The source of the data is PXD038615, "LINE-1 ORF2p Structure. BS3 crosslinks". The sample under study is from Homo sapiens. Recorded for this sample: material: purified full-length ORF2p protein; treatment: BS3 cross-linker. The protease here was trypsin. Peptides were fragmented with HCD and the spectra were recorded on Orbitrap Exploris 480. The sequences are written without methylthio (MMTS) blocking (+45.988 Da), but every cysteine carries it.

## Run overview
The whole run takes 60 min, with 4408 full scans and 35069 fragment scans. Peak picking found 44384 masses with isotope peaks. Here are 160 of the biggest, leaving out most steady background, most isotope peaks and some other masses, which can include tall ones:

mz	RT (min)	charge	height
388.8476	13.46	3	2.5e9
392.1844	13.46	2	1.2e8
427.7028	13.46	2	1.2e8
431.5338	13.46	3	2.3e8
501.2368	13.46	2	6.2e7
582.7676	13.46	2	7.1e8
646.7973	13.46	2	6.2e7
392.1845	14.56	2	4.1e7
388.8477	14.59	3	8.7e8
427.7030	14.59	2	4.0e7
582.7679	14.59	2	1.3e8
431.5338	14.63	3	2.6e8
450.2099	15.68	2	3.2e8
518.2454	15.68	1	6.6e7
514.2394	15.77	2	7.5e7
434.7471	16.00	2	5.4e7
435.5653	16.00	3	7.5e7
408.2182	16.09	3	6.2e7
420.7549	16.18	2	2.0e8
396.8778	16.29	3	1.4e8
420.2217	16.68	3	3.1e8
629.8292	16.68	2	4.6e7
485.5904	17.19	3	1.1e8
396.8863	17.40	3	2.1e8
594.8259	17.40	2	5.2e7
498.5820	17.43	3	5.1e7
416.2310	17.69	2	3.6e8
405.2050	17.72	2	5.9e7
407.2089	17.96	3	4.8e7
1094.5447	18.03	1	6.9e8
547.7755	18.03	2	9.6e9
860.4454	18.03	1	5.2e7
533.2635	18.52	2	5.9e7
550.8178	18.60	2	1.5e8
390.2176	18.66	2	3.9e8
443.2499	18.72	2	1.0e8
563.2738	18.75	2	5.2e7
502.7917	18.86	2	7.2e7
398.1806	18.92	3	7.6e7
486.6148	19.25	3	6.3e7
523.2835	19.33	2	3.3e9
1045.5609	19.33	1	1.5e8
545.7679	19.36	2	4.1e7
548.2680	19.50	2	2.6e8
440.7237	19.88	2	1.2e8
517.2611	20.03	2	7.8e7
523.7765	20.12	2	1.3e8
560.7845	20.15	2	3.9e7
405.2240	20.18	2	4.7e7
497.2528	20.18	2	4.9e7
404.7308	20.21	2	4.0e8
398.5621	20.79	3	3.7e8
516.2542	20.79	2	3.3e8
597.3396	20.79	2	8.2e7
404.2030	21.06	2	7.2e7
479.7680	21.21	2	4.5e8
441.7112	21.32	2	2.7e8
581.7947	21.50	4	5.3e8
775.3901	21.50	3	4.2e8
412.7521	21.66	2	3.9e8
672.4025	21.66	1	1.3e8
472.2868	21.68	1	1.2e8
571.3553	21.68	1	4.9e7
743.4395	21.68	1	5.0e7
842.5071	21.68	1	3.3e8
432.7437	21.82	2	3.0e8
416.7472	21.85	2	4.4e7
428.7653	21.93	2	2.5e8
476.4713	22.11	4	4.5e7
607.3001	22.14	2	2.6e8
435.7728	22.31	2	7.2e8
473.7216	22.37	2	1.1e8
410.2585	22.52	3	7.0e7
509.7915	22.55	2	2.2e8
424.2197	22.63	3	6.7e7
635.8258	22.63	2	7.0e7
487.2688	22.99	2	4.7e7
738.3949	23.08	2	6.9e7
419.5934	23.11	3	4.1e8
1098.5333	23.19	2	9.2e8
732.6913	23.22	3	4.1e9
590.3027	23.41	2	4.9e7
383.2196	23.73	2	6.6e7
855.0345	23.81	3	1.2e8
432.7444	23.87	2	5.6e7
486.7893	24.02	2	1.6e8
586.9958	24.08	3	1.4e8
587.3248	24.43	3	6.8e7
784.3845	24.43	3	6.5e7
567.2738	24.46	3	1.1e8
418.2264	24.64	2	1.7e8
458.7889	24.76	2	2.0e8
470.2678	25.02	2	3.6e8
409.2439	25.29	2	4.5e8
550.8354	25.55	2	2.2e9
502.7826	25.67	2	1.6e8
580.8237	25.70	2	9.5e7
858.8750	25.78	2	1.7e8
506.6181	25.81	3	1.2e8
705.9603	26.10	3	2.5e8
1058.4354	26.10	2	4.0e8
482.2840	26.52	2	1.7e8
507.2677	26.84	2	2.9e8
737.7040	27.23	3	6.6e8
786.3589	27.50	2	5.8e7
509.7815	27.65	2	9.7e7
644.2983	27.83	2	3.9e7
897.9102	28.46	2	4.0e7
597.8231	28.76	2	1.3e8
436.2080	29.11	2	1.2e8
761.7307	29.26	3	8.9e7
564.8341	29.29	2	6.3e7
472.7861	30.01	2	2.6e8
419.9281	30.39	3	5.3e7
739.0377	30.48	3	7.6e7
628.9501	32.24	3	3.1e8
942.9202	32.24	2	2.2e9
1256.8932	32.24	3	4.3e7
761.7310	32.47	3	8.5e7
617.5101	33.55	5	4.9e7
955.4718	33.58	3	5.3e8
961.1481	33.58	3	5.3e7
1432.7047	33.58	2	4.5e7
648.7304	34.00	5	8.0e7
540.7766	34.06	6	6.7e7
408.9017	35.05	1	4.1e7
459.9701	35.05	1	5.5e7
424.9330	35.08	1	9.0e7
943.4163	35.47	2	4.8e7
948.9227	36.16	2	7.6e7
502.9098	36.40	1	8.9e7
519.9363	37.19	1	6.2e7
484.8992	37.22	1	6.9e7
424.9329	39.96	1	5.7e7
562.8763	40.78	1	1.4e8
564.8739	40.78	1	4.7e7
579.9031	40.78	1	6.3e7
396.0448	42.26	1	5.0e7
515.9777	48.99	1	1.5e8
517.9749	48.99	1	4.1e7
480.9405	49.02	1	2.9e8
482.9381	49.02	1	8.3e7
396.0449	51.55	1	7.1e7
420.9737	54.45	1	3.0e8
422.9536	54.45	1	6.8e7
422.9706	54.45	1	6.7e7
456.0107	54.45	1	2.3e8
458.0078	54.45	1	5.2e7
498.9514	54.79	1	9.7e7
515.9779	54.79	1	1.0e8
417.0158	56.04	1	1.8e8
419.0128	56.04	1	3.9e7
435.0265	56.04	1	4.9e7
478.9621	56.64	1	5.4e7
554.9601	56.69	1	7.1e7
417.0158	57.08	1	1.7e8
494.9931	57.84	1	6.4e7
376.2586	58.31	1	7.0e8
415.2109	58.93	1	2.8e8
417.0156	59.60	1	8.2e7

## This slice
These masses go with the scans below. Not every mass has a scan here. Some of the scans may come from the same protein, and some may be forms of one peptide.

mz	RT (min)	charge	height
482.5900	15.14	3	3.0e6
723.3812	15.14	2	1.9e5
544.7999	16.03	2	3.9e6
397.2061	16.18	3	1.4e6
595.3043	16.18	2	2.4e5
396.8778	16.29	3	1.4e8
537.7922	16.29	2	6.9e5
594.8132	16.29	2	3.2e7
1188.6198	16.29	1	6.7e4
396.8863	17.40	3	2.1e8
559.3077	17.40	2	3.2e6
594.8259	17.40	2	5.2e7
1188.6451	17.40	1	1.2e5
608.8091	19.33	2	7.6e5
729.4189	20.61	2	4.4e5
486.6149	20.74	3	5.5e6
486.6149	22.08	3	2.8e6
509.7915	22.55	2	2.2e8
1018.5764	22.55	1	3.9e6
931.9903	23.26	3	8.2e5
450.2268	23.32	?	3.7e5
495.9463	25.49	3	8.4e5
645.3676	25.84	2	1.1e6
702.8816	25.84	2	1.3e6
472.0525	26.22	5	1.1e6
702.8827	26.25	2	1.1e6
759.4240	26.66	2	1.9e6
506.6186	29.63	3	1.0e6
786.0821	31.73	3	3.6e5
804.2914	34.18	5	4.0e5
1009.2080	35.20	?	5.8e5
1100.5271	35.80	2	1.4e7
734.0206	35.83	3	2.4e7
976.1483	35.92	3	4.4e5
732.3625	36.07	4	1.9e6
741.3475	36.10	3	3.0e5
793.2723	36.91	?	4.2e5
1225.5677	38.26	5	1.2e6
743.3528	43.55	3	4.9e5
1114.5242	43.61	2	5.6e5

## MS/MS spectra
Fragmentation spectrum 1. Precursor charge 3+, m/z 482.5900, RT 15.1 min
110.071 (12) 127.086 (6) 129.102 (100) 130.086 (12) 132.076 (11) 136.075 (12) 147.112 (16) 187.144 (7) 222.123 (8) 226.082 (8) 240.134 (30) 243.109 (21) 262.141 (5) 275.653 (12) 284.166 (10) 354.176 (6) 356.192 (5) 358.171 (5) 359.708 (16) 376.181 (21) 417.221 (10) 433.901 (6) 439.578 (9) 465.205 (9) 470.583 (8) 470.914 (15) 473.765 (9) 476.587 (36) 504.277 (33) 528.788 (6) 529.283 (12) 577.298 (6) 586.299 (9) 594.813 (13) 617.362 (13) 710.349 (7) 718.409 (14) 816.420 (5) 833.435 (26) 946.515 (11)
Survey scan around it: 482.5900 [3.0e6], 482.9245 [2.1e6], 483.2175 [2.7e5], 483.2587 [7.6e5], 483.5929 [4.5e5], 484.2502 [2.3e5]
Explained peaks:
mz,ion
129.102,y1-18
130.086,y1-17
147.112,y1
240.134,b2-18
243.109,int. NQ
262.141,y2
354.176,b3-18
356.192,int. NQI
358.171,y3-18
359.708,y6^2+
376.181,y3
417.221,y7^2+
439.578,y11^3+
473.765,y8^2+
476.587,prec-18^3+
504.277,y4
528.788,y9-18^2+
529.283,y9-17^2+
586.299,y10-17^2+
594.813,y10^2+
617.362,y5
710.349,b6-18
718.409,y6
833.435,y7
946.515,y8
Candidate sequences:
#1 EKNQIDTIKNDK (prob. 0.99)
From: LINE-1 retrotransposable element ORF2 protein (O00370)

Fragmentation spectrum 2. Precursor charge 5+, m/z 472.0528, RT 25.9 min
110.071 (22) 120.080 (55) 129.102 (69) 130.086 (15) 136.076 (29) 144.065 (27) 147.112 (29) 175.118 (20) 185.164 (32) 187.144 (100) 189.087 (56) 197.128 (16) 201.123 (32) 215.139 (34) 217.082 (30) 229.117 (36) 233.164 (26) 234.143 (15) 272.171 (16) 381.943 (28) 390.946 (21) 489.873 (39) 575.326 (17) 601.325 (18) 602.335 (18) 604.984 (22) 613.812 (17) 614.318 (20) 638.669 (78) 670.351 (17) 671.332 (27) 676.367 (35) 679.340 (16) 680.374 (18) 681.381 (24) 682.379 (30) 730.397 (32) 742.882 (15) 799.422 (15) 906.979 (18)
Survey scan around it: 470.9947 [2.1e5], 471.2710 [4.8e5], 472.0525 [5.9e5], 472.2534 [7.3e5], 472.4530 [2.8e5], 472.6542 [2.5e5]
Explained peaks:
mz,ion
110.071,H immonium
129.102,y1-18
130.086,y1-17
147.112,y1
201.123,a2
229.117,b2
234.143,y2
604.984,y15^3+
614.318,y10^2+
638.669,y16^3+
676.367,y17^3+
742.882,y12^2+
799.422,y13^2+
906.979,y15^2+
Candidate sequences:
#1 IDTLTSQLKELEKQEQTHSK (prob. 0.90)
From: LINE-1 retrotransposable element ORF2 protein (O00370)

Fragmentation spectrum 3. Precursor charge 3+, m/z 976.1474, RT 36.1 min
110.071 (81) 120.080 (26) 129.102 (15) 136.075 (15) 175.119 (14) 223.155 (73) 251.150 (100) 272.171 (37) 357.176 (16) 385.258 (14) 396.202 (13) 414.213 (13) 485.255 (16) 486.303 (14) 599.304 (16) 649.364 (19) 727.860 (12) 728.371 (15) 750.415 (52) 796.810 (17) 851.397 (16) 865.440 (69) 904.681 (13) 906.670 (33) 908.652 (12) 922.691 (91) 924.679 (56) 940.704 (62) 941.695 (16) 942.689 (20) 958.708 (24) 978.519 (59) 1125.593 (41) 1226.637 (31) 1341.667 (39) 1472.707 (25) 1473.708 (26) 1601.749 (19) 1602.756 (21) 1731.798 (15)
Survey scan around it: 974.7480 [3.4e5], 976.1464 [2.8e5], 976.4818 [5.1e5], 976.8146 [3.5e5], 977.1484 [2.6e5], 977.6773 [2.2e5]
Explained peaks:
mz,ion
110.071,H immonium
120.080,F immonium
136.075,Y immonium
175.119,y1
223.155,a2
251.150,b2
272.171,y2
357.176,int. LEN
385.258,y3
396.202,b3-18
414.213,b3
485.255,b4
486.303,y4
649.364,y5
727.860,b12^2+
750.415,y6
865.440,y7
978.519,y8
1125.593,y9
1226.637,y10
1341.667,y11
1472.707,y12
1473.708,y12 isotope
1601.749,y13
1602.756,y13 isotope
Candidate sequences:
#1 HLYANKLENLEEMDTFLDTYTLPR (prob. 0.99)
From: LINE-1 retrotransposable element ORF2 protein (O00370)

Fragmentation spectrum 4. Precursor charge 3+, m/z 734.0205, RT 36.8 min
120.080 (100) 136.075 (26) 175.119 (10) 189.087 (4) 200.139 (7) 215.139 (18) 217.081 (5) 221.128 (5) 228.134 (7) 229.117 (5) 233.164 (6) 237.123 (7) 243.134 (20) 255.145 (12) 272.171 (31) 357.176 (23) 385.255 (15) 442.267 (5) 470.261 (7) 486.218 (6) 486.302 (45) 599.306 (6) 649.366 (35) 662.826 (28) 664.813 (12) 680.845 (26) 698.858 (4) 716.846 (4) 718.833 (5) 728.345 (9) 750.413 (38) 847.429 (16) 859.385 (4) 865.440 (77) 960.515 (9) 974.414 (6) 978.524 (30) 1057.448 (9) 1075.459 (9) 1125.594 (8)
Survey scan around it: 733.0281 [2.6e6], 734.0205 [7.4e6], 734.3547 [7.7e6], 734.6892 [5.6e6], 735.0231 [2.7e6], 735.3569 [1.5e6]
Relative to scan 3, this peptide measures about 726.38 Da lighter. The peaks in common include scan 3's y2, y3, y4, y5, y6, y7, y8 and y9.
Explained peaks:
mz,ion
120.080,F immonium
136.075,Y immonium
175.119,y1
189.087,int. DT-28
200.139,int. NL-28
215.139,a2
217.081,int. DT
228.134,int. NL
229.117,int. LD
243.134,b2
255.145,y2-17
272.171,y2
357.176,b3
385.255,y3
442.267,a4
470.261,b4
486.218,int. ENLE
486.302,y4
599.306,b5
649.366,y5
662.826,y11-17^2+
728.345,b6
750.413,y6
847.429,y7-18
859.385,b7
865.440,y7
960.515,y8-18
974.414,b8
978.524,y8
1057.448,b9-18
1075.459,b9
1125.594,y9
Candidate sequences:
#1 LENLEEMDTFLDTYTLPR (prob. 0.99)
From: LINE-1 retrotransposable element ORF2 protein (O00370)

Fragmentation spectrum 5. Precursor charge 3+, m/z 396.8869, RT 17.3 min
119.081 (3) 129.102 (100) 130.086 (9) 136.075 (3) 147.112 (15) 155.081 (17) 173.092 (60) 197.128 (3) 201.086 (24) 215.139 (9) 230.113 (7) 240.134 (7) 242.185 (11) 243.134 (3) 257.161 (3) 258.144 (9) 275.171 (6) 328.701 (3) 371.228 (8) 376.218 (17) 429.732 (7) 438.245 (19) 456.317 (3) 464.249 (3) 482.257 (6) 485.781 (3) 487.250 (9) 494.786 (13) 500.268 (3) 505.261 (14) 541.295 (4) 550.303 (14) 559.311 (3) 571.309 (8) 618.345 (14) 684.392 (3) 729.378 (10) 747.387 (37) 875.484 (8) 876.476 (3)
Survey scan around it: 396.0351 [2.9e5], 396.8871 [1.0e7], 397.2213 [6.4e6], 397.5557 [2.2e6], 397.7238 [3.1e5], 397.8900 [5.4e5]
Explained peaks:
mz,ion
129.102,y1-18
130.086,y1-17
147.112,y1
173.092,a2
201.086,b2
215.139,int. EL-28
230.113,int. TQ
242.185,int. LK
243.134,int. EL
257.161,y2-18
258.144,y2-17
275.171,y2
371.228,int. ELK
376.218,y3
429.732,y7-17^2+
438.245,y7^2+
485.781,y8-18^2+
487.250,y4-18
494.786,y8^2+
500.268,int. ELKE
505.261,y4
550.303,y9-18^2+
559.311,y9^2+
571.309,b5
618.345,y5
684.392,b6
729.378,y6-18
747.387,y6
875.484,y7
Candidate sequences:
#1 AELKEIETQK (prob. 0.99)
From: LINE-1 retrotransposable element ORF2 protein (O00370)

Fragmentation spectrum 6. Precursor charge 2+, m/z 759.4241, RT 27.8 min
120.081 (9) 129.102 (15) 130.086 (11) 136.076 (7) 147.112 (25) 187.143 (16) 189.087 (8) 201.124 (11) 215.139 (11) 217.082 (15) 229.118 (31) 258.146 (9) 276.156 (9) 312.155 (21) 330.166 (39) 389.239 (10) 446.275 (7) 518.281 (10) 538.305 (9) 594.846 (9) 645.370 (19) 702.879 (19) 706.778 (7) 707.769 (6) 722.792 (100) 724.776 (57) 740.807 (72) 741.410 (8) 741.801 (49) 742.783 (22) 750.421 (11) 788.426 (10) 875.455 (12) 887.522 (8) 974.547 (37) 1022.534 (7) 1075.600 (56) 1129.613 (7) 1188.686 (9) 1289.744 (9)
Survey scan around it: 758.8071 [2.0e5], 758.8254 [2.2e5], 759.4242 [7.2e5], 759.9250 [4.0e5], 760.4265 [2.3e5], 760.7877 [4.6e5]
Explained peaks:
mz,ion
129.102,y1-18
130.086,y1-17
147.112,y1
187.143,int. TL-28
189.087,int. TS
201.124,a2
215.139,int. TL
217.082,int. DT
229.118,b2
258.146,y2-18
276.156,y2
312.155,b3-18
330.166,b3
389.239,y3
518.281,y4
538.305,y9^2+
594.846,y10^2+
645.370,y11^2+
702.879,y12^2+
750.421,prec-18^2+
887.522,y7
974.547,y8
1075.600,y9
1129.613,b10
1188.686,y10
1289.744,y11
Candidate sequences:
#1 IDTLTSQLKELEK (prob. 0.99)
From: LINE-1 retrotransposable element ORF2 protein (O00370)

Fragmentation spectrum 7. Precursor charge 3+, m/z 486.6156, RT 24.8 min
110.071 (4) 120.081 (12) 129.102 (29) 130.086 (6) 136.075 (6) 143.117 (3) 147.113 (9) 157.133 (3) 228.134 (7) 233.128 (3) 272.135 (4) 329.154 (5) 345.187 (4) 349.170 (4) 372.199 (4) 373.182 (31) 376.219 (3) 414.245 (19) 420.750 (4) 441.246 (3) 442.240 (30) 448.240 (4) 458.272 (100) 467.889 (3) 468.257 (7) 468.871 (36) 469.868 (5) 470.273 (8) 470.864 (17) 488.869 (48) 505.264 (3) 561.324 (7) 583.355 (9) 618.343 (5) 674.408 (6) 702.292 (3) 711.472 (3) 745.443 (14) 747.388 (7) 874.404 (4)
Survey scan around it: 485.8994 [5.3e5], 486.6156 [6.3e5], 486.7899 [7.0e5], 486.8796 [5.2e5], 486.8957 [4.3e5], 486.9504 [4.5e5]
Against scan 5, this peptide measures about 269.19 Da heavier. The peaks in common include scan 5's y1, y3, y4, y5 and y6. Shifted by that mass: scan 5's b2 to 470.273 (b4 here).
Explained peaks:
mz,ion
129.102,y1-18
130.086,y1-17
147.113,y1
376.219,y3
420.750,b7^2+
470.273,b4
505.264,y4
583.355,b5
618.343,y5
747.388,y6
Candidate sequences:
#1 IRAELKEIETQK (prob. 0.90)
From: LINE-1 retrotransposable element ORF2 protein (O00370)
Likely interfering peptide: AGVAILVSDK (2+), giving b3 228.134, y3 349.170, y4 448.240, y5 561.324, y6 674.408, y7 745.443

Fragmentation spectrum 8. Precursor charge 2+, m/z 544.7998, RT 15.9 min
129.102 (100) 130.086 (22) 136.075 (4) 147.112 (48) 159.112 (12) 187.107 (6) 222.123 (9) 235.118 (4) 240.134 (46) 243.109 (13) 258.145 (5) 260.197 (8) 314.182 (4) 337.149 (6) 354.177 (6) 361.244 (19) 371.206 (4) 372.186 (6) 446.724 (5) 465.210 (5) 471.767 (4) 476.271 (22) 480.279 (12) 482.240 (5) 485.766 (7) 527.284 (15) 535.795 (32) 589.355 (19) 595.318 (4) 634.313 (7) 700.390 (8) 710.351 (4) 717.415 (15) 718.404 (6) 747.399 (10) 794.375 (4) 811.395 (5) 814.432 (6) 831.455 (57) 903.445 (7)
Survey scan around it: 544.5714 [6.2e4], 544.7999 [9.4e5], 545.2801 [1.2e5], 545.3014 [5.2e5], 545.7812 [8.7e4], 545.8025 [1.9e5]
Against scan 1, this peptide measures about 357.16 Da lighter. Shared peaks include scan 1's y1. Moved by the same mass: scan 1's y5 to 260.197 (y2 here), y6 to 361.244 (y3 here), y7 to 476.271 (y4 here), y8 to 589.355 (y5 here).
Explained peaks:
mz,ion
129.102,y1-18
130.086,y1-17
147.112,y1
240.134,b2-18
243.109,int. NQ
258.145,b2
260.197,y2
354.177,b3-18
361.244,y3
371.206,int. KNQ
372.186,b3
471.767,y8-17^2+
476.271,y4
480.279,y8^2+
482.240,b4-18
535.795,prec-18^2+
589.355,y5
595.318,b5-18
700.390,y6-17
710.351,b6-18
717.415,y6
811.395,b7-18
814.432,y7-17
831.455,y7
Candidate sequences:
#1 EKNQIDTIK (prob. 0.99)
From: LINE-1 retrotransposable element ORF2 protein (O00370)

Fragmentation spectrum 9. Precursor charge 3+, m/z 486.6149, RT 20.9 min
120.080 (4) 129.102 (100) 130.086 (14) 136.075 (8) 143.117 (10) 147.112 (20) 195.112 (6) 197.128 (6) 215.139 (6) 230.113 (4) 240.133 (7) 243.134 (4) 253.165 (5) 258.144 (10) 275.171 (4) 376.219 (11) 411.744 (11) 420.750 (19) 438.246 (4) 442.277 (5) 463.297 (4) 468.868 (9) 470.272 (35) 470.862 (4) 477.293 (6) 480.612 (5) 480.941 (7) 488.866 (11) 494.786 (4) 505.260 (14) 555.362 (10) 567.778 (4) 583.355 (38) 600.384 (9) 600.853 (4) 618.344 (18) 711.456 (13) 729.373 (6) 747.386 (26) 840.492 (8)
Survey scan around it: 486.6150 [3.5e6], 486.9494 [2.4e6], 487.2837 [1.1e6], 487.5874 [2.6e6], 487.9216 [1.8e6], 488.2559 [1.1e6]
The same precursor as scan 7, but 4 min earlier. Recurring here: scan 7's b4, b5, b7^2+, y1, y3, y4, y5 and y6.
Explained peaks:
mz,ion
129.102,y1-18
130.086,y1-17
147.112,y1
215.139,int. EL-28
230.113,int. TQ
243.134,int. EL
253.165,b2-17
258.144,y2-17
275.171,y2
376.219,y3
411.744,b7-18^2+
420.750,b7^2+
438.246,y7^2+
442.277,a4
470.272,b4
477.293,b8^2+
480.612,prec-18^3+
480.941,prec-17^3+
494.786,y8^2+
505.260,y4
555.362,a5
583.355,b5
618.344,y5
711.456,b6
729.373,y6-18
747.386,y6
840.492,b7
Candidate sequences:
#1 IRAELKEIETQK (prob. 0.99)
From: LINE-1 retrotransposable element ORF2 protein (O00370)

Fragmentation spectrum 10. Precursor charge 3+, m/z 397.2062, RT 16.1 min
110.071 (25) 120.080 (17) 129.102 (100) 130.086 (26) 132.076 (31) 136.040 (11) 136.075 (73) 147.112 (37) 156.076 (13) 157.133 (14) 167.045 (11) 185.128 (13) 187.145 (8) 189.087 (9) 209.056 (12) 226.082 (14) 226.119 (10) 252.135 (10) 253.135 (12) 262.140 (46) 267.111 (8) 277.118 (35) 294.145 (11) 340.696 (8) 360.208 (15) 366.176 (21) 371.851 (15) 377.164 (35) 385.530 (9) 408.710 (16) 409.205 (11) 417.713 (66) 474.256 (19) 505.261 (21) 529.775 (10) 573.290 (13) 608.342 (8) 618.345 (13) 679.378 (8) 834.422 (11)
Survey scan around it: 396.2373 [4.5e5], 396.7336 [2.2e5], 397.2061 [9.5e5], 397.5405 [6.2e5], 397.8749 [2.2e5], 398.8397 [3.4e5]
Explained peaks:
mz,ion
129.102,y1-18
130.086,y1-17
147.112,y1
189.087,y3^2+
226.082,b2-17
253.135,y4^2+
262.140,y2
377.164,y3
408.710,y7-18^2+
417.713,y7^2+
474.256,y8^2+
505.261,y4
529.775,y9-17^2+
618.345,y5
834.422,y7
Candidate sequences:
#1 NQIDTIKN(+0.98)DK (prob. 0.99)
From: LINE-1 retrotransposable element ORF2 protein (O00370)

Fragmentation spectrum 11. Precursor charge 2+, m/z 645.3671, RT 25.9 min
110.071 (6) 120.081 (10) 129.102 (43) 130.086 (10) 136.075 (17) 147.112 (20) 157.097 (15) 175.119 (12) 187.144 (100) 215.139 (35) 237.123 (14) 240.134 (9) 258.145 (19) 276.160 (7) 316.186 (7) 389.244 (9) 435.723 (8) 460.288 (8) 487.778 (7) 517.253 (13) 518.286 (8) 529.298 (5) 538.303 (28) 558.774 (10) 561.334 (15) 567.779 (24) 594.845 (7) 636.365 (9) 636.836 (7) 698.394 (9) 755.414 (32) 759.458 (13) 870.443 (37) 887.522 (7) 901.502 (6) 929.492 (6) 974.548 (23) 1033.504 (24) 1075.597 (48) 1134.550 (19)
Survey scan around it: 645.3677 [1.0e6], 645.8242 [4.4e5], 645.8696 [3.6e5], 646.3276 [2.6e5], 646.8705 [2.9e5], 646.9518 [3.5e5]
Relative to scan 6, this peptide measures about 228.11 Da lighter. Shared peaks include scan 6's y1, y3, y4, y7, y8, y9, y9^2+ and y10^2+. Shifted by that mass: scan 6's b10 to 901.502 (b8 here).
Explained peaks:
mz,ion
129.102,y1-18
130.086,y1-17
147.112,y1
187.144,a2
215.139,b2
258.145,y2-18
316.186,b3
389.244,y3
487.778,y8^2+
518.286,y4
529.298,y9-18^2+
538.303,y9^2+
594.845,y10^2+
636.365,prec-18^2+
759.458,y6
887.522,y7
901.502,b8
974.548,y8
1075.597,y9
Candidate sequences:
#1 TLTSQLKELEK (prob. 0.99)
From: LINE-1 retrotransposable element ORF2 protein (O00370)

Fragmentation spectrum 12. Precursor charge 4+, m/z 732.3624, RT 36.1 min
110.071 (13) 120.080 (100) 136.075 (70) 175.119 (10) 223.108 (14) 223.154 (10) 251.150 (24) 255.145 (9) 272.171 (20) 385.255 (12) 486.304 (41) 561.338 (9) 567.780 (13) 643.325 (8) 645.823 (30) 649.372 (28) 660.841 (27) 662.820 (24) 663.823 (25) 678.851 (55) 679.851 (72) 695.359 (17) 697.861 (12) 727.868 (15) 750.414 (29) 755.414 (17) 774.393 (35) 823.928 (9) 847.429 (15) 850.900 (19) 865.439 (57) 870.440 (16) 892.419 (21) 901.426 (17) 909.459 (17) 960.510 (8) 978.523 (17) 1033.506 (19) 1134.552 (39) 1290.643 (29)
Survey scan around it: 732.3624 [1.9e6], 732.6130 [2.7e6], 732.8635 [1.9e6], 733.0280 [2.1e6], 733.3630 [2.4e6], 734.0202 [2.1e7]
The same neutral mass as scan 3, in a different charge state and at about the same time. Shared peaks include scan 3's y1, y2, y3, y4, y5, y6, y7 and y8.
Explained peaks:
mz,ion
110.071,H immonium
120.080,F immonium
136.075,Y immonium
175.119,y1
223.154,a2
251.150,b2
255.145,y2-17
272.171,y2
385.255,y3
486.304,y4
649.372,y5
662.820,y11-17^2+
727.868,b12^2+
750.414,y6
847.429,y7-18
850.900,b14^2+
865.439,y7
892.419,b15-18^2+
901.426,b15^2+
960.510,y8-18
978.523,y8
Candidate sequences:
#1 HLYANKLENLEEMDTFLDTYTLPR (prob. 0.99)
From: LINE-1 retrotransposable element ORF2 protein (O00370)

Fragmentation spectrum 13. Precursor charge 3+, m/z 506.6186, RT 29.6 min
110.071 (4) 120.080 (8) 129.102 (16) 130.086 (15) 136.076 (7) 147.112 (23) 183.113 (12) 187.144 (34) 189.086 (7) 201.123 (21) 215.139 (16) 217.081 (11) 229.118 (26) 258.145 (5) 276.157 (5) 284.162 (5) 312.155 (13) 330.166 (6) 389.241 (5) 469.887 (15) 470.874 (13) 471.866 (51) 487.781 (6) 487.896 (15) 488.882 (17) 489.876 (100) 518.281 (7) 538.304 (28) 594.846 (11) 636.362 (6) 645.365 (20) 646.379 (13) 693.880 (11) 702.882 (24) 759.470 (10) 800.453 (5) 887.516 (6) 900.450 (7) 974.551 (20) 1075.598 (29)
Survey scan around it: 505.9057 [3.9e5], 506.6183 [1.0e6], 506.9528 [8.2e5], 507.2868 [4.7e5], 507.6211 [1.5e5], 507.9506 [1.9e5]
The same neutral mass as scan 6, in a different charge state, but 2 min later. Recurring here: scan 6's y4, y7, y8, y9, y9^2+, y10^2+, y11^2+ and y12^2+.
Explained peaks:
mz,ion
129.102,y1-18
130.086,y1-17
147.112,y1
187.144,int. TL-28
189.086,int. TS
201.123,a2
215.139,int. TL
217.081,int. DT
229.118,b2
258.145,y2-18
276.157,y2
312.155,b3-18
330.166,b3
389.241,y3
487.781,y8^2+
518.281,y4
538.304,y9^2+
594.846,y10^2+
636.362,y11-18^2+
645.365,y11^2+
646.379,y5
693.880,y12-18^2+
702.882,y12^2+
759.470,y6
887.516,y7
974.551,y8
1075.598,y9
Candidate sequences:
#1 IDTLTSQLKELEK (prob. 0.99)
From: LINE-1 retrotransposable element ORF2 protein (O00370)

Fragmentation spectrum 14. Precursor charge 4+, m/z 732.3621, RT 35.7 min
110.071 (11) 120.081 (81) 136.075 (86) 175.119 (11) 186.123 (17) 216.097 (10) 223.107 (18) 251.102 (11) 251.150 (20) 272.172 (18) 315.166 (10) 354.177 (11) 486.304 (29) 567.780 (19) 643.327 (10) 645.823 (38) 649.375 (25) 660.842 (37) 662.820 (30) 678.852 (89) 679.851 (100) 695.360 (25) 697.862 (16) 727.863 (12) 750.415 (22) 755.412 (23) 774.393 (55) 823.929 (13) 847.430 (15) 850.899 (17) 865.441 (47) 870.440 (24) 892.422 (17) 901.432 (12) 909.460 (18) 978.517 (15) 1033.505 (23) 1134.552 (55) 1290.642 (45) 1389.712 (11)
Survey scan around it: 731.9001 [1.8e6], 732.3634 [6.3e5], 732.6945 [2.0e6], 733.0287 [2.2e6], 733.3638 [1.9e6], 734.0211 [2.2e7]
Same neutral mass as scan 3, at another charge and at about the same time. Recurring here: that scan's b2, b12^2+, y1, y2, y4, y6, y7 and y8.
Explained peaks:
mz,ion
110.071,H immonium
120.081,F immonium
136.075,Y immonium
175.119,y1
251.150,b2
272.172,y2
486.304,y4
662.820,y11-17^2+
727.863,b12^2+
750.415,y6
847.430,y7-18
850.899,b14^2+
865.441,y7
892.422,b15-18^2+
901.432,b15^2+
978.517,y8
Candidate sequences:
#1 HLYANKLENLEEMDTFLDTYTLPR (prob. 0.90)
From: LINE-1 retrotransposable element ORF2 protein (O00370)

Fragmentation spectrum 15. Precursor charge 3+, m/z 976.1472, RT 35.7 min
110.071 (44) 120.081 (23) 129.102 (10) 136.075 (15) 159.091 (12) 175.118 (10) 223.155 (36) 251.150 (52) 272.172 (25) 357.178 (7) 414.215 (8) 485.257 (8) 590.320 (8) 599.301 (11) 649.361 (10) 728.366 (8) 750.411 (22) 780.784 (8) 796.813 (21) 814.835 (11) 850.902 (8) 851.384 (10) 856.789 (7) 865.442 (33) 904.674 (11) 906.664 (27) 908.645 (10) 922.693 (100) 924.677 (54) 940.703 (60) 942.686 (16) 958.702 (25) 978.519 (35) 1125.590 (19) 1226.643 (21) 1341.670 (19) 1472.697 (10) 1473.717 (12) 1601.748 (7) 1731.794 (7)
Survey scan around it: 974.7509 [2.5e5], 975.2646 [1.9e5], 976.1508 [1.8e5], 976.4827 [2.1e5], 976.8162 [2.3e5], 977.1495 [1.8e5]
The same neutral mass as scan 14, at another charge and at about the same time. The peaks in common include that scan's b2, b14^2+, y1, y2, y6, y7 and y8.
Explained peaks:
mz,ion
110.071,H immonium
120.081,F immonium
136.075,Y immonium
175.118,y1
223.155,a2
251.150,b2
272.172,y2
357.178,int. LEN
414.215,b3
485.257,b4
590.320,b10-17^2+
599.301,b5
649.361,y5
750.411,y6
850.902,b14^2+
865.442,y7
978.519,y8
1125.590,y9
1226.643,y10
1341.670,y11
1472.697,y12
1601.748,y13
Candidate sequences:
#1 HLYANKLENLEEMDTFLDTYTLPR (prob. 0.99)
From: LINE-1 retrotransposable element ORF2 protein (O00370)

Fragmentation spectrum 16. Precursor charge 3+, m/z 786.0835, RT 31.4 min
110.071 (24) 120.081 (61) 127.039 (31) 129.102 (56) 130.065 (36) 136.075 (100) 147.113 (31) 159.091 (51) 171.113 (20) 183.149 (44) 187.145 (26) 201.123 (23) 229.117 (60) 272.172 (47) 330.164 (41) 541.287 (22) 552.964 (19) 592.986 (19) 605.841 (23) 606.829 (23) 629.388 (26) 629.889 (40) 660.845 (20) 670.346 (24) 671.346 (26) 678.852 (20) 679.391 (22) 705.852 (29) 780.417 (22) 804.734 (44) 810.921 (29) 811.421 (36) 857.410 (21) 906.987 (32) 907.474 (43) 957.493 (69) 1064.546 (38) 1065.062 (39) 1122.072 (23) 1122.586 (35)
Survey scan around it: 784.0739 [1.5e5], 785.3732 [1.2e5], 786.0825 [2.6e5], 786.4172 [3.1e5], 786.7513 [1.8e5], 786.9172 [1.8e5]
Same neutral mass as scan 2, at another charge, but 5 min later. Recurring here: that scan's b2, y1 and y15^2+.
Explained peaks:
mz,ion
110.071,H immonium
129.102,y1-18
147.113,y1
201.123,a2
229.117,b2
330.164,b3
780.417,prec-17^3+
857.410,y7
906.987,y15^2+
957.493,y16^2+
1064.546,y18^2+
1122.072,y19^2+
Candidate sequences:
#1 IDTLTSQLKELEKQEQTHSK (prob. 0.90)
From: LINE-1 retrotransposable element ORF2 protein (O00370)

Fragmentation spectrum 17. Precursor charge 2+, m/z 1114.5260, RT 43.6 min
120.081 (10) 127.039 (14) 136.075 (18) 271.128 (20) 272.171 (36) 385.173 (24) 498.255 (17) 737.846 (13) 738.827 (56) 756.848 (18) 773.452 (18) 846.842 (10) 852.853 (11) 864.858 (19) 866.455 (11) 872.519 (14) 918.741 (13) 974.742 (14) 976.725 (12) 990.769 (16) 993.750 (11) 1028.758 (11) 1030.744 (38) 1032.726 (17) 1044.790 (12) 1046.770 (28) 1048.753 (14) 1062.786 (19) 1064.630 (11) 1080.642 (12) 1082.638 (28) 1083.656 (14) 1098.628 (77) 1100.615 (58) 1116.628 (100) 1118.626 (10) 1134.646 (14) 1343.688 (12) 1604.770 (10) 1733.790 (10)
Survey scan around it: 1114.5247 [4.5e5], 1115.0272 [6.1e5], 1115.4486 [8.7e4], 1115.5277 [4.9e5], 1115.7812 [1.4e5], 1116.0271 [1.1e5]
Explained peaks:
mz,ion
120.081,F immonium
136.075,Y immonium
271.128,b2
272.171,y2
385.173,b3
498.255,b4
Candidate sequences:
#1 (+27.99)-LENLEEMDTFLDTYTLPR (prob. 0.25)
From: LINE-1 retrotransposable element ORF2 protein (O00370), if the peptide is right

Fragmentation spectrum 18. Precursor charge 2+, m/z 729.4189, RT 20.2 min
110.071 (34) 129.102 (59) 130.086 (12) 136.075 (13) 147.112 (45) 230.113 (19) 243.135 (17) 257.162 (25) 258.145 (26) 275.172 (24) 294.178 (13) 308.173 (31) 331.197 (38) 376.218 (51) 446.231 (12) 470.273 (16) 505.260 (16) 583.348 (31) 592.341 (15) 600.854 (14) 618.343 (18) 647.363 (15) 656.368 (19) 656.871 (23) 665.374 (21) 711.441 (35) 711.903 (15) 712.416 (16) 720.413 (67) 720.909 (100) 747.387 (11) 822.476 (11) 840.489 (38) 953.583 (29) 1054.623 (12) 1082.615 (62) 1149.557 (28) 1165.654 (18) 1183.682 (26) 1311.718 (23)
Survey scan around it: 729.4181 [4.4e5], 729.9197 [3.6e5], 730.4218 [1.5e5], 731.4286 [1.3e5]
Same neutral mass as scan 9, at another charge. Shared peaks include that scan's b6, b7, y1, y2, y3, y4, y5 and y6.
Explained peaks:
mz,ion
129.102,y1-18
130.086,y1-17
147.112,y1
230.113,int. TQ
243.135,int. EL
257.162,y2-18
258.145,y2-17
275.172,y2
376.218,y3
470.273,b4
505.260,y4
583.348,b5
592.341,b10^2+
618.343,y5
647.363,b11-18^2+
656.368,b11^2+
656.871,b11^2+ isotope
711.441,b6
720.413,prec-18^2+
720.909,prec-17^2+
747.387,y6
822.476,b7-18
840.489,b7
953.583,b8
1054.623,a9
1082.615,b9
1165.654,b10-18
1183.682,b10
1311.718,b11
Candidate sequences:
#1 IRAELKEIETQK (prob. 0.98)
From: LINE-1 retrotransposable element ORF2 protein (O00370)

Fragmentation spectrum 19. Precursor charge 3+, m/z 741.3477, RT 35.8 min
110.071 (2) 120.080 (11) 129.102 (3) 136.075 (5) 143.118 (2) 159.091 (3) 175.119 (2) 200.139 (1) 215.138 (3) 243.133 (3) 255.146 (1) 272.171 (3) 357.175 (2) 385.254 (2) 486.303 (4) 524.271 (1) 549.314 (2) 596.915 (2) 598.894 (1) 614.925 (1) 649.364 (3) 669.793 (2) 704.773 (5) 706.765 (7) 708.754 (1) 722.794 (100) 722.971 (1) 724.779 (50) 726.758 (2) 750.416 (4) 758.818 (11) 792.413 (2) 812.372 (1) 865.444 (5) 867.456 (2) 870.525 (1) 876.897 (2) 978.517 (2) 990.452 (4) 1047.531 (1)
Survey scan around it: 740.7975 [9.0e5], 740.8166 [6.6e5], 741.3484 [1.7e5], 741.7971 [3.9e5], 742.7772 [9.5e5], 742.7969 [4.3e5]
Relative to scan 4, the neutral mass is about 21.98 Da heavier. Shared peaks include that scan's y1, y2, y3, y4, y5, y6, y7 and y8.
Explained peaks:
mz,ion
120.080,F immonium
136.075,Y immonium
175.119,y1
215.138,a2
243.133,b2
255.146,y2-17
272.171,y2
357.175,b3
385.254,y3
486.303,y4
649.364,y5
750.416,y6
812.372,y13^2+
865.444,y7
876.897,y14^2+
978.517,y8
990.452,y16^2+
Candidate sequences:
#1 LENLEEMDTFLDTYTLPR and a sodium ion in place of a proton (+21.982 Da), position not fixed by the fragments (prob. 0.90)
From: LINE-1 retrotransposable element ORF2 protein (O00370)

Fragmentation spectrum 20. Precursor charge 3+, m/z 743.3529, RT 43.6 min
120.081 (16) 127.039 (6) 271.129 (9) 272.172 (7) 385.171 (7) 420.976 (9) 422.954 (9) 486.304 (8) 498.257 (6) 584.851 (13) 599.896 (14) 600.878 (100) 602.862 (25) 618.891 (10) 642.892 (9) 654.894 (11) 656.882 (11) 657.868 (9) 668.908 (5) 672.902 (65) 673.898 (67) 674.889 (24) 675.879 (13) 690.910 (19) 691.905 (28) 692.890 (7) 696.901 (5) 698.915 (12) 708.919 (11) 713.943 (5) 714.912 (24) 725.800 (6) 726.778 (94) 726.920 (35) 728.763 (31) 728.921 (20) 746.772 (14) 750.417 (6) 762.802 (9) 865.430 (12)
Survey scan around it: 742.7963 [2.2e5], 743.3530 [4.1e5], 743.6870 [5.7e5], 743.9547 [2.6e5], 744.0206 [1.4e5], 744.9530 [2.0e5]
Explained peaks:
mz,ion
120.081,F immonium
271.129,b2
272.172,y2
385.171,b3
486.304,y4
498.257,b4
750.417,y6
Candidate sequences:
#1 (+27.99)-LENLEEMDTFLDTYTLPR (prob. 0.40)
From: LINE-1 retrotransposable element ORF2 protein (O00370), if the peptide is right

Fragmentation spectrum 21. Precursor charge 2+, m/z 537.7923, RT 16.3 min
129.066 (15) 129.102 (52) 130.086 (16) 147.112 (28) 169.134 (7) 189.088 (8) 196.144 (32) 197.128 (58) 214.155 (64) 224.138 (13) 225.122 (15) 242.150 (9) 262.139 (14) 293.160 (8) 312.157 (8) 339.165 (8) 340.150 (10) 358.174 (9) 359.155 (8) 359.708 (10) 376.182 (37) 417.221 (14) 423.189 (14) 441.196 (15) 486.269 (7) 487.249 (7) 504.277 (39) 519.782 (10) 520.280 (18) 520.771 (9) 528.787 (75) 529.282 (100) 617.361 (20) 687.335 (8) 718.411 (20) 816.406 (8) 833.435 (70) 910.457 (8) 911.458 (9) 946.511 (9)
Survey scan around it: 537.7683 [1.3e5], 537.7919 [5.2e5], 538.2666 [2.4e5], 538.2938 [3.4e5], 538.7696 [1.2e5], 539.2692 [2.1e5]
Relative to scan 1, this peptide measures about 371.18 Da lighter. The peaks in common include that scan's y3, y4, y5, y6, y6^2+, y7, y7^2+ and y8.
Explained peaks:
mz,ion
129.102,y1-18
130.086,y1-17
147.112,y1
214.155,a2
224.138,b2-18
225.122,b2-17
242.150,b2
262.139,y2
339.165,b3-18
340.150,b3-17
358.174,y3-18
359.155,y3-17
359.708,y6^2+
376.182,y3
417.221,y7^2+
441.196,b4-17
486.269,y4-18
487.249,y4-17
504.277,y4
528.787,prec-18^2+
529.282,prec-17^2+
617.361,y5
718.411,y6
816.406,y7-17
833.435,y7
910.457,b8-18
946.511,y8
Candidate sequences:
#1 QIDTIKNDK (prob. 0.99)
From: LINE-1 retrotransposable element ORF2 protein (O00370)

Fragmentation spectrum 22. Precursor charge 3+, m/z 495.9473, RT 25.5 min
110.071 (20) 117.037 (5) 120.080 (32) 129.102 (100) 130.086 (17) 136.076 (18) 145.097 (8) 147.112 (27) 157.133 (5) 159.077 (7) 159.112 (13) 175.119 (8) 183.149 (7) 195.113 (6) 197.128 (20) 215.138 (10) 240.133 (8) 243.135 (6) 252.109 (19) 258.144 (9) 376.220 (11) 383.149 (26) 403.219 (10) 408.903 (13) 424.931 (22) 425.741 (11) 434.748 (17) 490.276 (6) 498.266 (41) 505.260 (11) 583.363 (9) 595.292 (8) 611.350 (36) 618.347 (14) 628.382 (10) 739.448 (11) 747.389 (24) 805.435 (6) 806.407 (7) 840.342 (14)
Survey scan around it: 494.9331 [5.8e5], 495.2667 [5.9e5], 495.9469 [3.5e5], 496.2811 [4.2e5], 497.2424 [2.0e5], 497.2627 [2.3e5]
Against scan 7, this peptide measures about 28.00 Da heavier. Recurring here: scan 7's y1, y3, y4, y5 and y6. Shifted by that mass, divided by the ion's charge: scan 7's b4 to 498.266, b5 to 611.350, b7^2+ to 434.748.
Explained peaks:
mz,ion
129.102,y1-18
130.086,y1-17
147.112,y1
258.144,y2-17
376.220,y3
425.741,b7-18^2+
434.748,b7^2+
490.276,prec-17^3+
498.266,b4
505.260,y4
611.350,b5
618.347,y5
739.448,b6
747.389,y6
Candidate sequences:
#1 (+27.99)-IRAELKEIETQK (prob. 0.85)
From: LINE-1 retrotransposable element ORF2 protein (O00370)

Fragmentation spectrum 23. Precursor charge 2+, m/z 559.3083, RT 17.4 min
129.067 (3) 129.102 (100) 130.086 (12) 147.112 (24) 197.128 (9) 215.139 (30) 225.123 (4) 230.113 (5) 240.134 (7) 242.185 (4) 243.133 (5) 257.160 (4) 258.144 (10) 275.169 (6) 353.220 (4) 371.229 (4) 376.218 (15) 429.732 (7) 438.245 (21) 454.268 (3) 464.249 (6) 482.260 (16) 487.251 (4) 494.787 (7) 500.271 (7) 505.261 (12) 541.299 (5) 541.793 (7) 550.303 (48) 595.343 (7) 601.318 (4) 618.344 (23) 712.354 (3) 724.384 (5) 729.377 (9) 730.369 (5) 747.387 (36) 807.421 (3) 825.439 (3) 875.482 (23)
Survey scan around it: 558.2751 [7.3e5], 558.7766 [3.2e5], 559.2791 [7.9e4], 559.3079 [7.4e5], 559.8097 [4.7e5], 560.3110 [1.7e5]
Relative to scan 5, this peptide measures about 71.04 Da lighter. The two peak together, so the shorter may have broken off the longer in the ion source. Shared peaks include scan 5's y2, y3, y4, y5, y6, y7, y7^2+ and y8^2+. Moved by the same mass: that scan's b5 to 500.271 (b4 here).
Explained peaks:
mz,ion
129.102,y1-18
130.086,y1-17
147.112,y1
215.139,a2
225.123,b2-18
230.113,int. TQ
242.185,int. LK
243.133,b2
257.160,y2-18
258.144,y2-17
275.169,y2
353.220,b3-18
371.229,b3
376.218,y3
429.732,y7-17^2+
438.245,y7^2+
482.260,b4-18
487.251,y4-18
494.787,y8^2+
500.271,b4
505.261,y4
550.303,prec-18^2+
595.343,b5-18
601.318,y5-17
618.344,y5
724.384,b6-18
729.377,y6-18
747.387,y6
825.439,b7-18
875.482,y7
Candidate sequences:
#1 ELKEIETQK (prob. 0.99)
From: LINE-1 retrotransposable element ORF2 protein (O00370)

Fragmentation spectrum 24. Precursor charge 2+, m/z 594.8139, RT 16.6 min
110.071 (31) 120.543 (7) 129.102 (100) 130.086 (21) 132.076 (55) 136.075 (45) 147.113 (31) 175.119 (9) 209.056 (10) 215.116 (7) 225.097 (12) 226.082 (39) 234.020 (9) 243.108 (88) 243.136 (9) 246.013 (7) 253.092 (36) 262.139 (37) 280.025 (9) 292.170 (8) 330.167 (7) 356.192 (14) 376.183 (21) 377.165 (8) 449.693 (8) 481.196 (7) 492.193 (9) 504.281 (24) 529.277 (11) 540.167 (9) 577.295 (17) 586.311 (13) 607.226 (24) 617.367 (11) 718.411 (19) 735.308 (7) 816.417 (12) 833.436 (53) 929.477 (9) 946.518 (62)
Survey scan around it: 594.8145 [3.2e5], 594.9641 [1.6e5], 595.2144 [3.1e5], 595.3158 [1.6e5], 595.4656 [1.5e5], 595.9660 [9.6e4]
Compared with scan 10, the neutral mass is about 0.98 Da lighter. Shared peaks include that scan's y1 and y2. Moved by the same mass: that scan's y3 to 376.183, y4 to 504.281, y5 to 617.367, y7 to 833.436.
Explained peaks:
mz,ion
129.102,y1-18
130.086,y1-17
147.113,y1
215.116,a2
225.097,b2-18
226.082,b2-17
243.108,b2
262.139,y2
330.167,int. IDT
356.192,b3
376.183,y3
504.281,y4
529.277,y9-17^2+
617.367,y5
718.411,y6
816.417,y7-17
833.436,y7
946.518,y8
Candidate sequences:
#1 NQIDTIKNDK (prob. 0.99)
From: LINE-1 retrotransposable element ORF2 protein (O00370)

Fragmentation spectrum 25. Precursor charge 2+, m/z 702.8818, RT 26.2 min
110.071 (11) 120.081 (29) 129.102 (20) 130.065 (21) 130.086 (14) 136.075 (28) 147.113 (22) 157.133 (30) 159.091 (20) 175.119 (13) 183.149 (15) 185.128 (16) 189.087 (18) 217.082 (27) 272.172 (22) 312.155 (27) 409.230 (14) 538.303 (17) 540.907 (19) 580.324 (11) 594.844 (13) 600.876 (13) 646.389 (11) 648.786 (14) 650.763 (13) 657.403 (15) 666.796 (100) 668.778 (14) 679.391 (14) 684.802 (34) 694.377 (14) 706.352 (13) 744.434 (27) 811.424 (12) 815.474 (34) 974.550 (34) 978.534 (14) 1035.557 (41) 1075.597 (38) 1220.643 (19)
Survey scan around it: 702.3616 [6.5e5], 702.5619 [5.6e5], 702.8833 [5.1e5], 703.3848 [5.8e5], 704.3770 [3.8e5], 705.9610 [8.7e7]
Relative to scan 6, the neutral mass is about 113.08 Da lighter. Shared peaks include scan 6's y1, y8, y9, y9^2+ and y10^2+. Moved by the same mass: that scan's b3 to 217.082 (b2 here).
Explained peaks:
mz,ion
129.102,y1-18
130.086,y1-17
147.113,y1
189.087,a2
217.082,b2
312.155,b3-18
538.303,y9^2+
594.844,y10^2+
974.550,y8
1075.597,y9
Candidate sequences:
#1 DTLTSQLKELEK (prob. 0.90)
From: LINE-1 retrotransposable element ORF2 protein (O00370)

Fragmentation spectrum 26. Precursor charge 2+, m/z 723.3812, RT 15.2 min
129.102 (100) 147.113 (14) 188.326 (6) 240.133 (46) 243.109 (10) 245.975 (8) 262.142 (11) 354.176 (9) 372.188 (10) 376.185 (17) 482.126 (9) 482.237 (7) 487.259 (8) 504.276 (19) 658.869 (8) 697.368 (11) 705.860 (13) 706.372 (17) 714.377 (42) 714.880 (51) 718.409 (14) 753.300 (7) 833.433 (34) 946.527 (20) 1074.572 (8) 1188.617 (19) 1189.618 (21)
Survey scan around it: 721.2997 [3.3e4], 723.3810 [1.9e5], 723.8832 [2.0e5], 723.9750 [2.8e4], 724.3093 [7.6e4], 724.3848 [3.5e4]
Same neutral mass as scan 1, in a different charge state and at about the same time. The peaks in common include scan 1's y1, y2, y3, y4, y6, y7 and y8.
Explained peaks:
mz,ion
129.102,y1-18
147.113,y1
240.133,b2-18
243.109,int. NQ
262.142,y2
354.176,b3-18
372.188,b3
376.185,y3
482.237,b4-18
487.259,y4-17
504.276,y4
658.869,y11^2+
714.377,prec-18^2+
714.880,prec-17^2+
718.409,y6
833.433,y7
946.527,y8
1074.572,y9
1188.617,y10
1189.618,y10 isotope
Candidate sequences:
#1 EKNQIDTIKNDK (prob. 0.99)
From: LINE-1 retrotransposable element ORF2 protein (O00370)

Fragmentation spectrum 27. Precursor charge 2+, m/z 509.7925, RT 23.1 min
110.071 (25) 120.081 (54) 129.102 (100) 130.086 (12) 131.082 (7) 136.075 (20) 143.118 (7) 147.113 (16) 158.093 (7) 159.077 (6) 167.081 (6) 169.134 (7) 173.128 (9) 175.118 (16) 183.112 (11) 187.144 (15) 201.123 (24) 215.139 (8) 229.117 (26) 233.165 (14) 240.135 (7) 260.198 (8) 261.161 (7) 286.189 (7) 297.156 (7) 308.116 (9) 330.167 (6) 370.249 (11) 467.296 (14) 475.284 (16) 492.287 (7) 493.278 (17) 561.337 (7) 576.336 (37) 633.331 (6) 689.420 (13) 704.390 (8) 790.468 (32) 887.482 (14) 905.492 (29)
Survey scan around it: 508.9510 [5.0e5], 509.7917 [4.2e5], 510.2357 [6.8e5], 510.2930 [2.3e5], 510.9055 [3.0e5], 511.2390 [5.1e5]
Relative to scan 6, the neutral mass is about 499.26 Da lighter. Recurring here: scan 6's b2, b3 and y1. Shifted by that mass: scan 6's y8 to 475.284 (y4 here), y9 to 576.336 (y5 here), y10 to 689.420 (y6 here), y11 to 790.468 (y7 here).
Explained peaks:
mz,ion
129.102,y1-18
130.086,y1-17
147.113,y1
201.123,a2
229.117,b2
260.198,y2
330.167,b3
475.284,y4
576.336,y5
689.420,y6
790.468,y7
887.482,y8-18
905.492,y8
Candidate sequences:
#1 IDTLTSQLK (prob. 0.99)
From: LINE-1 retrotransposable element ORF2 protein (O00370)

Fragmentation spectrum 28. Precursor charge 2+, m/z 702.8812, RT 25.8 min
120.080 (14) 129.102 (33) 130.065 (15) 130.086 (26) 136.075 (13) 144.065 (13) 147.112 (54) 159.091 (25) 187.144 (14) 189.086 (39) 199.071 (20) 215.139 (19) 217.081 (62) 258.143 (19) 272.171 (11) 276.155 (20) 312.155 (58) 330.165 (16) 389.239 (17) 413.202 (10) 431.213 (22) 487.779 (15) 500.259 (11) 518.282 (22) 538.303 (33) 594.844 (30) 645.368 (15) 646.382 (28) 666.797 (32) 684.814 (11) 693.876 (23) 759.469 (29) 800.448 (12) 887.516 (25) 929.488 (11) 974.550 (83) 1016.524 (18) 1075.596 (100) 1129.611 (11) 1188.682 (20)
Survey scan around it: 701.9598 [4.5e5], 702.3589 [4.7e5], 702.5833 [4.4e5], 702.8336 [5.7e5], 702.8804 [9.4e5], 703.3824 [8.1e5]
The same precursor as scan 25 and at about the same time. Recurring here: that scan's b2, y1, y8, y9, y9^2+ and y10^2+.
Explained peaks:
mz,ion
129.102,y1-18
130.086,y1-17
147.112,y1
187.144,int. TL-28
189.086,a2
199.071,b2-18
215.139,int. TL
217.081,b2
258.143,y2-18
276.155,y2
312.155,b3-18
330.165,b3
389.239,y3
413.202,b4-18
431.213,b4
487.779,y8^2+
518.282,y4
538.303,y9^2+
594.844,y10^2+
645.368,y11^2+
646.382,y5
693.876,prec-18^2+
887.516,y7
974.550,y8
1016.524,b9
1075.596,y9
1129.611,b10
1188.682,y10
Candidate sequences:
#1 DTLTSQLKELEK (prob. 0.99)
From: LINE-1 retrotransposable element ORF2 protein (O00370)

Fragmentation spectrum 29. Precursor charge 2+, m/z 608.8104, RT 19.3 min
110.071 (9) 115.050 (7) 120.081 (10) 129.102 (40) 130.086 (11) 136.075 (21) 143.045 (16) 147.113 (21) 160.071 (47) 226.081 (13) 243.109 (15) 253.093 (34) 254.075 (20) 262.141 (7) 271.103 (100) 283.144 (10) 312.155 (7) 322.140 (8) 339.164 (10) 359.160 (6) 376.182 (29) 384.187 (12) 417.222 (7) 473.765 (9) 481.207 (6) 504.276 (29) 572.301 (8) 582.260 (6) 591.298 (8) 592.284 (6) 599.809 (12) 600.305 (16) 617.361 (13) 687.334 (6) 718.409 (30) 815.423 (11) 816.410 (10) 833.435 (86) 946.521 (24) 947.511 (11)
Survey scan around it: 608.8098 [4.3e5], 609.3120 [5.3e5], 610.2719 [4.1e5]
Relative to scan 24, this peptide measures about 27.99 Da heavier. Recurring here: that scan's y1, y2, y3, y4, y5, y6, y7 and y8. Shifted by that mass: that scan's b2 to 271.103, b3 to 384.187.
Explained peaks:
mz,ion
115.050,a1
129.102,y1-18
130.086,y1-17
143.045,b1
147.113,y1
243.109,a2
253.093,b2-18
254.075,b2-17
262.141,y2
271.103,b2
376.182,y3
384.187,b3
417.222,y7^2+
473.765,y8^2+
481.207,b4-18
504.276,y4
599.809,prec-18^2+
600.305,prec-18^2+ isotope
617.361,y5
718.409,y6
815.423,y7-18
816.410,y7-17
833.435,y7
946.521,y8
Candidate sequences:
#1 (+27.99)-NQIDTIKNDK (prob. 0.80)
From: LINE-1 retrotransposable element ORF2 protein (O00370), if the peptide is right

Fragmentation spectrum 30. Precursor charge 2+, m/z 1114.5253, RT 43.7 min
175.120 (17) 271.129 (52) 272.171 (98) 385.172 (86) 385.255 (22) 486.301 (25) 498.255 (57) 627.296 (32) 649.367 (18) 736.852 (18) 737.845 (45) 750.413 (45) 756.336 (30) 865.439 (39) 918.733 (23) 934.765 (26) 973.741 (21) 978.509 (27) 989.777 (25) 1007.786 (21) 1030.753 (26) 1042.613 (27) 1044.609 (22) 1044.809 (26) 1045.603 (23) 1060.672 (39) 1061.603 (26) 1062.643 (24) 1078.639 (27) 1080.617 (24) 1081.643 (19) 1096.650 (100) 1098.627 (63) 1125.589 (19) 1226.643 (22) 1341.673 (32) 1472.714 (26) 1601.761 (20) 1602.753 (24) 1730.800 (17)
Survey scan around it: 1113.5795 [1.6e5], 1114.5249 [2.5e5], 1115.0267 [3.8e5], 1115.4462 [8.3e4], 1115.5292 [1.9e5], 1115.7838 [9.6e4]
Against scan 4, the neutral mass is about 28.00 Da heavier. The peaks in common include that scan's y2, y3, y4, y5, y6, y7, y8 and y9. Moved by the same mass: scan 4's b2 to 271.129, b3 to 385.172, b4 to 498.255, b5 to 627.296, b6 to 756.336.
Explained peaks:
mz,ion
175.120,y1
271.129,b2
272.171,y2
385.172,b3
385.255,y3
486.301,y4
498.255,b4
627.296,b5
649.367,y5
736.852,y12^2+
750.413,y6
756.336,b6
865.439,y7
978.509,y8
1125.589,y9
1226.643,y10
1341.673,y11
1472.714,y12
1601.761,y13
1602.753,y13 isotope
1730.800,y14
Candidate sequences:
#1 (+27.99)-LENLEEMDTFLDTYTLPR (prob. 0.90)
From: LINE-1 retrotransposable element ORF2 protein (O00370)

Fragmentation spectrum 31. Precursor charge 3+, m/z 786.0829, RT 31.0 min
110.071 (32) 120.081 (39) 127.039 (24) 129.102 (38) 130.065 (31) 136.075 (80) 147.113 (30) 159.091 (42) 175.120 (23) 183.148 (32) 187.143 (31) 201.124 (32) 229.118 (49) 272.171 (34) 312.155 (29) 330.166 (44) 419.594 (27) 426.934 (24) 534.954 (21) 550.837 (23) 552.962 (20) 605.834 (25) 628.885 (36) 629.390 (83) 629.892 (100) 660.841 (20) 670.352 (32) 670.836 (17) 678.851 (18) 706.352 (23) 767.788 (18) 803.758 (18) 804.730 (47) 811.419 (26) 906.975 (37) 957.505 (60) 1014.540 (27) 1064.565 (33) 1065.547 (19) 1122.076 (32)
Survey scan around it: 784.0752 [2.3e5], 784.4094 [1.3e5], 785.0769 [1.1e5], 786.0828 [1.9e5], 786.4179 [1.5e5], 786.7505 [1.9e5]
Same neutral mass as scan 2, in a different charge state, but 5 min later. Recurring here: scan 2's b2, y1 and y15^2+.
Explained peaks:
mz,ion
110.071,H immonium
129.102,y1-18
147.113,y1
201.124,a2
229.118,b2
312.155,b3-18
330.166,b3
906.975,y15^2+
957.505,y16^2+
1064.565,y18^2+
1122.076,y19^2+
Candidate sequences:
#1 IDTLTSQLKELEKQEQTHSK (prob. 0.90)
From: LINE-1 retrotransposable element ORF2 protein (O00370)

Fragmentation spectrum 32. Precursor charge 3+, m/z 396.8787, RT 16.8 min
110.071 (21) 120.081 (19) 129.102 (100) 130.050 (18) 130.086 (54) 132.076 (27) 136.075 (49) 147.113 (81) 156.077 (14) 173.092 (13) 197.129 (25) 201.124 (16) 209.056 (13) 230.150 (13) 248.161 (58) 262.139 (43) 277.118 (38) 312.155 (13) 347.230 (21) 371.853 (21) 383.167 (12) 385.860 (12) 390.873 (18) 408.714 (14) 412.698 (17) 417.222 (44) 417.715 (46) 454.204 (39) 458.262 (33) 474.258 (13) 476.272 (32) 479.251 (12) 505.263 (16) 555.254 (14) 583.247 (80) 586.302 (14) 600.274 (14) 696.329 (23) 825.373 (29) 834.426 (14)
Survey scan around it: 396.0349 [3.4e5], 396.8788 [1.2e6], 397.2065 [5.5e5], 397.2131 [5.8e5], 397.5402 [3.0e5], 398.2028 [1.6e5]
Against scan 10, the neutral mass is about 0.98 Da lighter. Recurring here: scan 10's y1 and y2. Moved by the same mass, divided by the ion's charge: that scan's y7^2+ to 417.222.
Explained peaks:
mz,ion
129.102,y1-18
130.086,y1-17
147.113,y1
262.139,y2
390.873,prec-18^3+
408.714,y7-17^2+
417.222,y7^2+
458.262,int. DTIK
Candidate sequences:
#1 NQIDTIKNDK (prob. 0.90)
From: LINE-1 retrotransposable element ORF2 protein (O00370)

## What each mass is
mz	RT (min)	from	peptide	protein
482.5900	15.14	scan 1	EKNQIDTIKNDK	LINE-1 retrotransposable element ORF2 protein (O00370)
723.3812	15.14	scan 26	EKNQIDTIKNDK	LINE-1 retrotransposable element ORF2 protein (O00370)
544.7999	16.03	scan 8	EKNQIDTIK	LINE-1 retrotransposable element ORF2 protein (O00370)
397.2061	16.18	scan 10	NQIDTIKN(+0.98)DK	LINE-1 retrotransposable element ORF2 protein (O00370)
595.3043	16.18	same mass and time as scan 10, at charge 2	NQIDTIKN(+0.98)DK	LINE-1 retrotransposable element ORF2 protein (O00370)
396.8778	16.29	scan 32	NQIDTIKNDK	LINE-1 retrotransposable element ORF2 protein (O00370)
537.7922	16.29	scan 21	QIDTIKNDK	LINE-1 retrotransposable element ORF2 protein (O00370)
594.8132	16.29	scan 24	NQIDTIKNDK	LINE-1 retrotransposable element ORF2 protein (O00370)
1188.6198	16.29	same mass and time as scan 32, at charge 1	NQIDTIKNDK	LINE-1 retrotransposable element ORF2 protein (O00370)
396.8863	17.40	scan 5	AELKEIETQK	LINE-1 retrotransposable element ORF2 protein (O00370)
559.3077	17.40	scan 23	ELKEIETQK	LINE-1 retrotransposable element ORF2 protein (O00370)
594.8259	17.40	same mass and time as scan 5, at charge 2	AELKEIETQK	LINE-1 retrotransposable element ORF2 protein (O00370)
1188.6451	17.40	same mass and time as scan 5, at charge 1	AELKEIETQK	LINE-1 retrotransposable element ORF2 protein (O00370)
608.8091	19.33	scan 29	(+27.99)-NQIDTIKNDK (uncertain)	LINE-1 retrotransposable element ORF2 protein (O00370), if the peptide is right
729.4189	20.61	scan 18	IRAELKEIETQK	LINE-1 retrotransposable element ORF2 protein (O00370)
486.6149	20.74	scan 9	IRAELKEIETQK	LINE-1 retrotransposable element ORF2 protein (O00370)
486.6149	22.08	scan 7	IRAELKEIETQK	LINE-1 retrotransposable element ORF2 protein (O00370)
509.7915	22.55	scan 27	IDTLTSQLK	LINE-1 retrotransposable element ORF2 protein (O00370)
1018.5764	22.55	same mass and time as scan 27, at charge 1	IDTLTSQLK	LINE-1 retrotransposable element ORF2 protein (O00370)
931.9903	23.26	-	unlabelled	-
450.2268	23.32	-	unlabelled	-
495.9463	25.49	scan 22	(+27.99)-IRAELKEIETQK	LINE-1 retrotransposable element ORF2 protein (O00370)
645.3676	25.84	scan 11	TLTSQLKELEK	LINE-1 retrotransposable element ORF2 protein (O00370)
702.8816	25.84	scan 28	DTLTSQLKELEK	LINE-1 retrotransposable element ORF2 protein (O00370)
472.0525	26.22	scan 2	IDTLTSQLKELEKQEQTHSK	LINE-1 retrotransposable element ORF2 protein (O00370)
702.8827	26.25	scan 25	DTLTSQLKELEK	LINE-1 retrotransposable element ORF2 protein (O00370)
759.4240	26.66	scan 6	IDTLTSQLKELEK	LINE-1 retrotransposable element ORF2 protein (O00370)
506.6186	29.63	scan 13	IDTLTSQLKELEK	LINE-1 retrotransposable element ORF2 protein (O00370)
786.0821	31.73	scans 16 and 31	IDTLTSQLKELEKQEQTHSK	LINE-1 retrotransposable element ORF2 protein (O00370)
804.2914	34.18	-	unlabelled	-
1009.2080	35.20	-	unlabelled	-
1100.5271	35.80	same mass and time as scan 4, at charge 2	LENLEEMDTFLDTYTLPR	LINE-1 retrotransposable element ORF2 protein (O00370)
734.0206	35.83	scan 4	LENLEEMDTFLDTYTLPR	LINE-1 retrotransposable element ORF2 protein (O00370)
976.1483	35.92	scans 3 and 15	HLYANKLENLEEMDTFLDTYTLPR	LINE-1 retrotransposable element ORF2 protein (O00370)
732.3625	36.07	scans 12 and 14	HLYANKLENLEEMDTFLDTYTLPR	LINE-1 retrotransposable element ORF2 protein (O00370)
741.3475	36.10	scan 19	LENLEEMDTFLDTYTLPR, carrying a sodium ion in place of a proton (+21.982 Da) at an undetermined site	LINE-1 retrotransposable element ORF2 protein (O00370)
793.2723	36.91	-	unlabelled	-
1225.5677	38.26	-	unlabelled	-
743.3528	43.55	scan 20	(+27.99)-LENLEEMDTFLDTYTLPR (only a guess)	LINE-1 retrotransposable element ORF2 protein (O00370), if the peptide is right
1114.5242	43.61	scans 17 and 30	(+27.99)-LENLEEMDTFLDTYTLPR	LINE-1 retrotransposable element ORF2 protein (O00370)

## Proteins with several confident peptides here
- Scans 1, 2, 3, 4, 5, 6, 7, 8, 9, 10, 11, 12, 13, 14, 15, 16, 18, 19, 21, 22, 23, 24, 25, 26, 27, 28, 30, 31 and 32: 14 peptides of LINE-1 retrotransposable element ORF2 protein (O00370). These scans cover residues 314-333, 343-354, 386-397 and 417-440 of its 1275 residues. Scans 17, 20 and 29 may belong here too.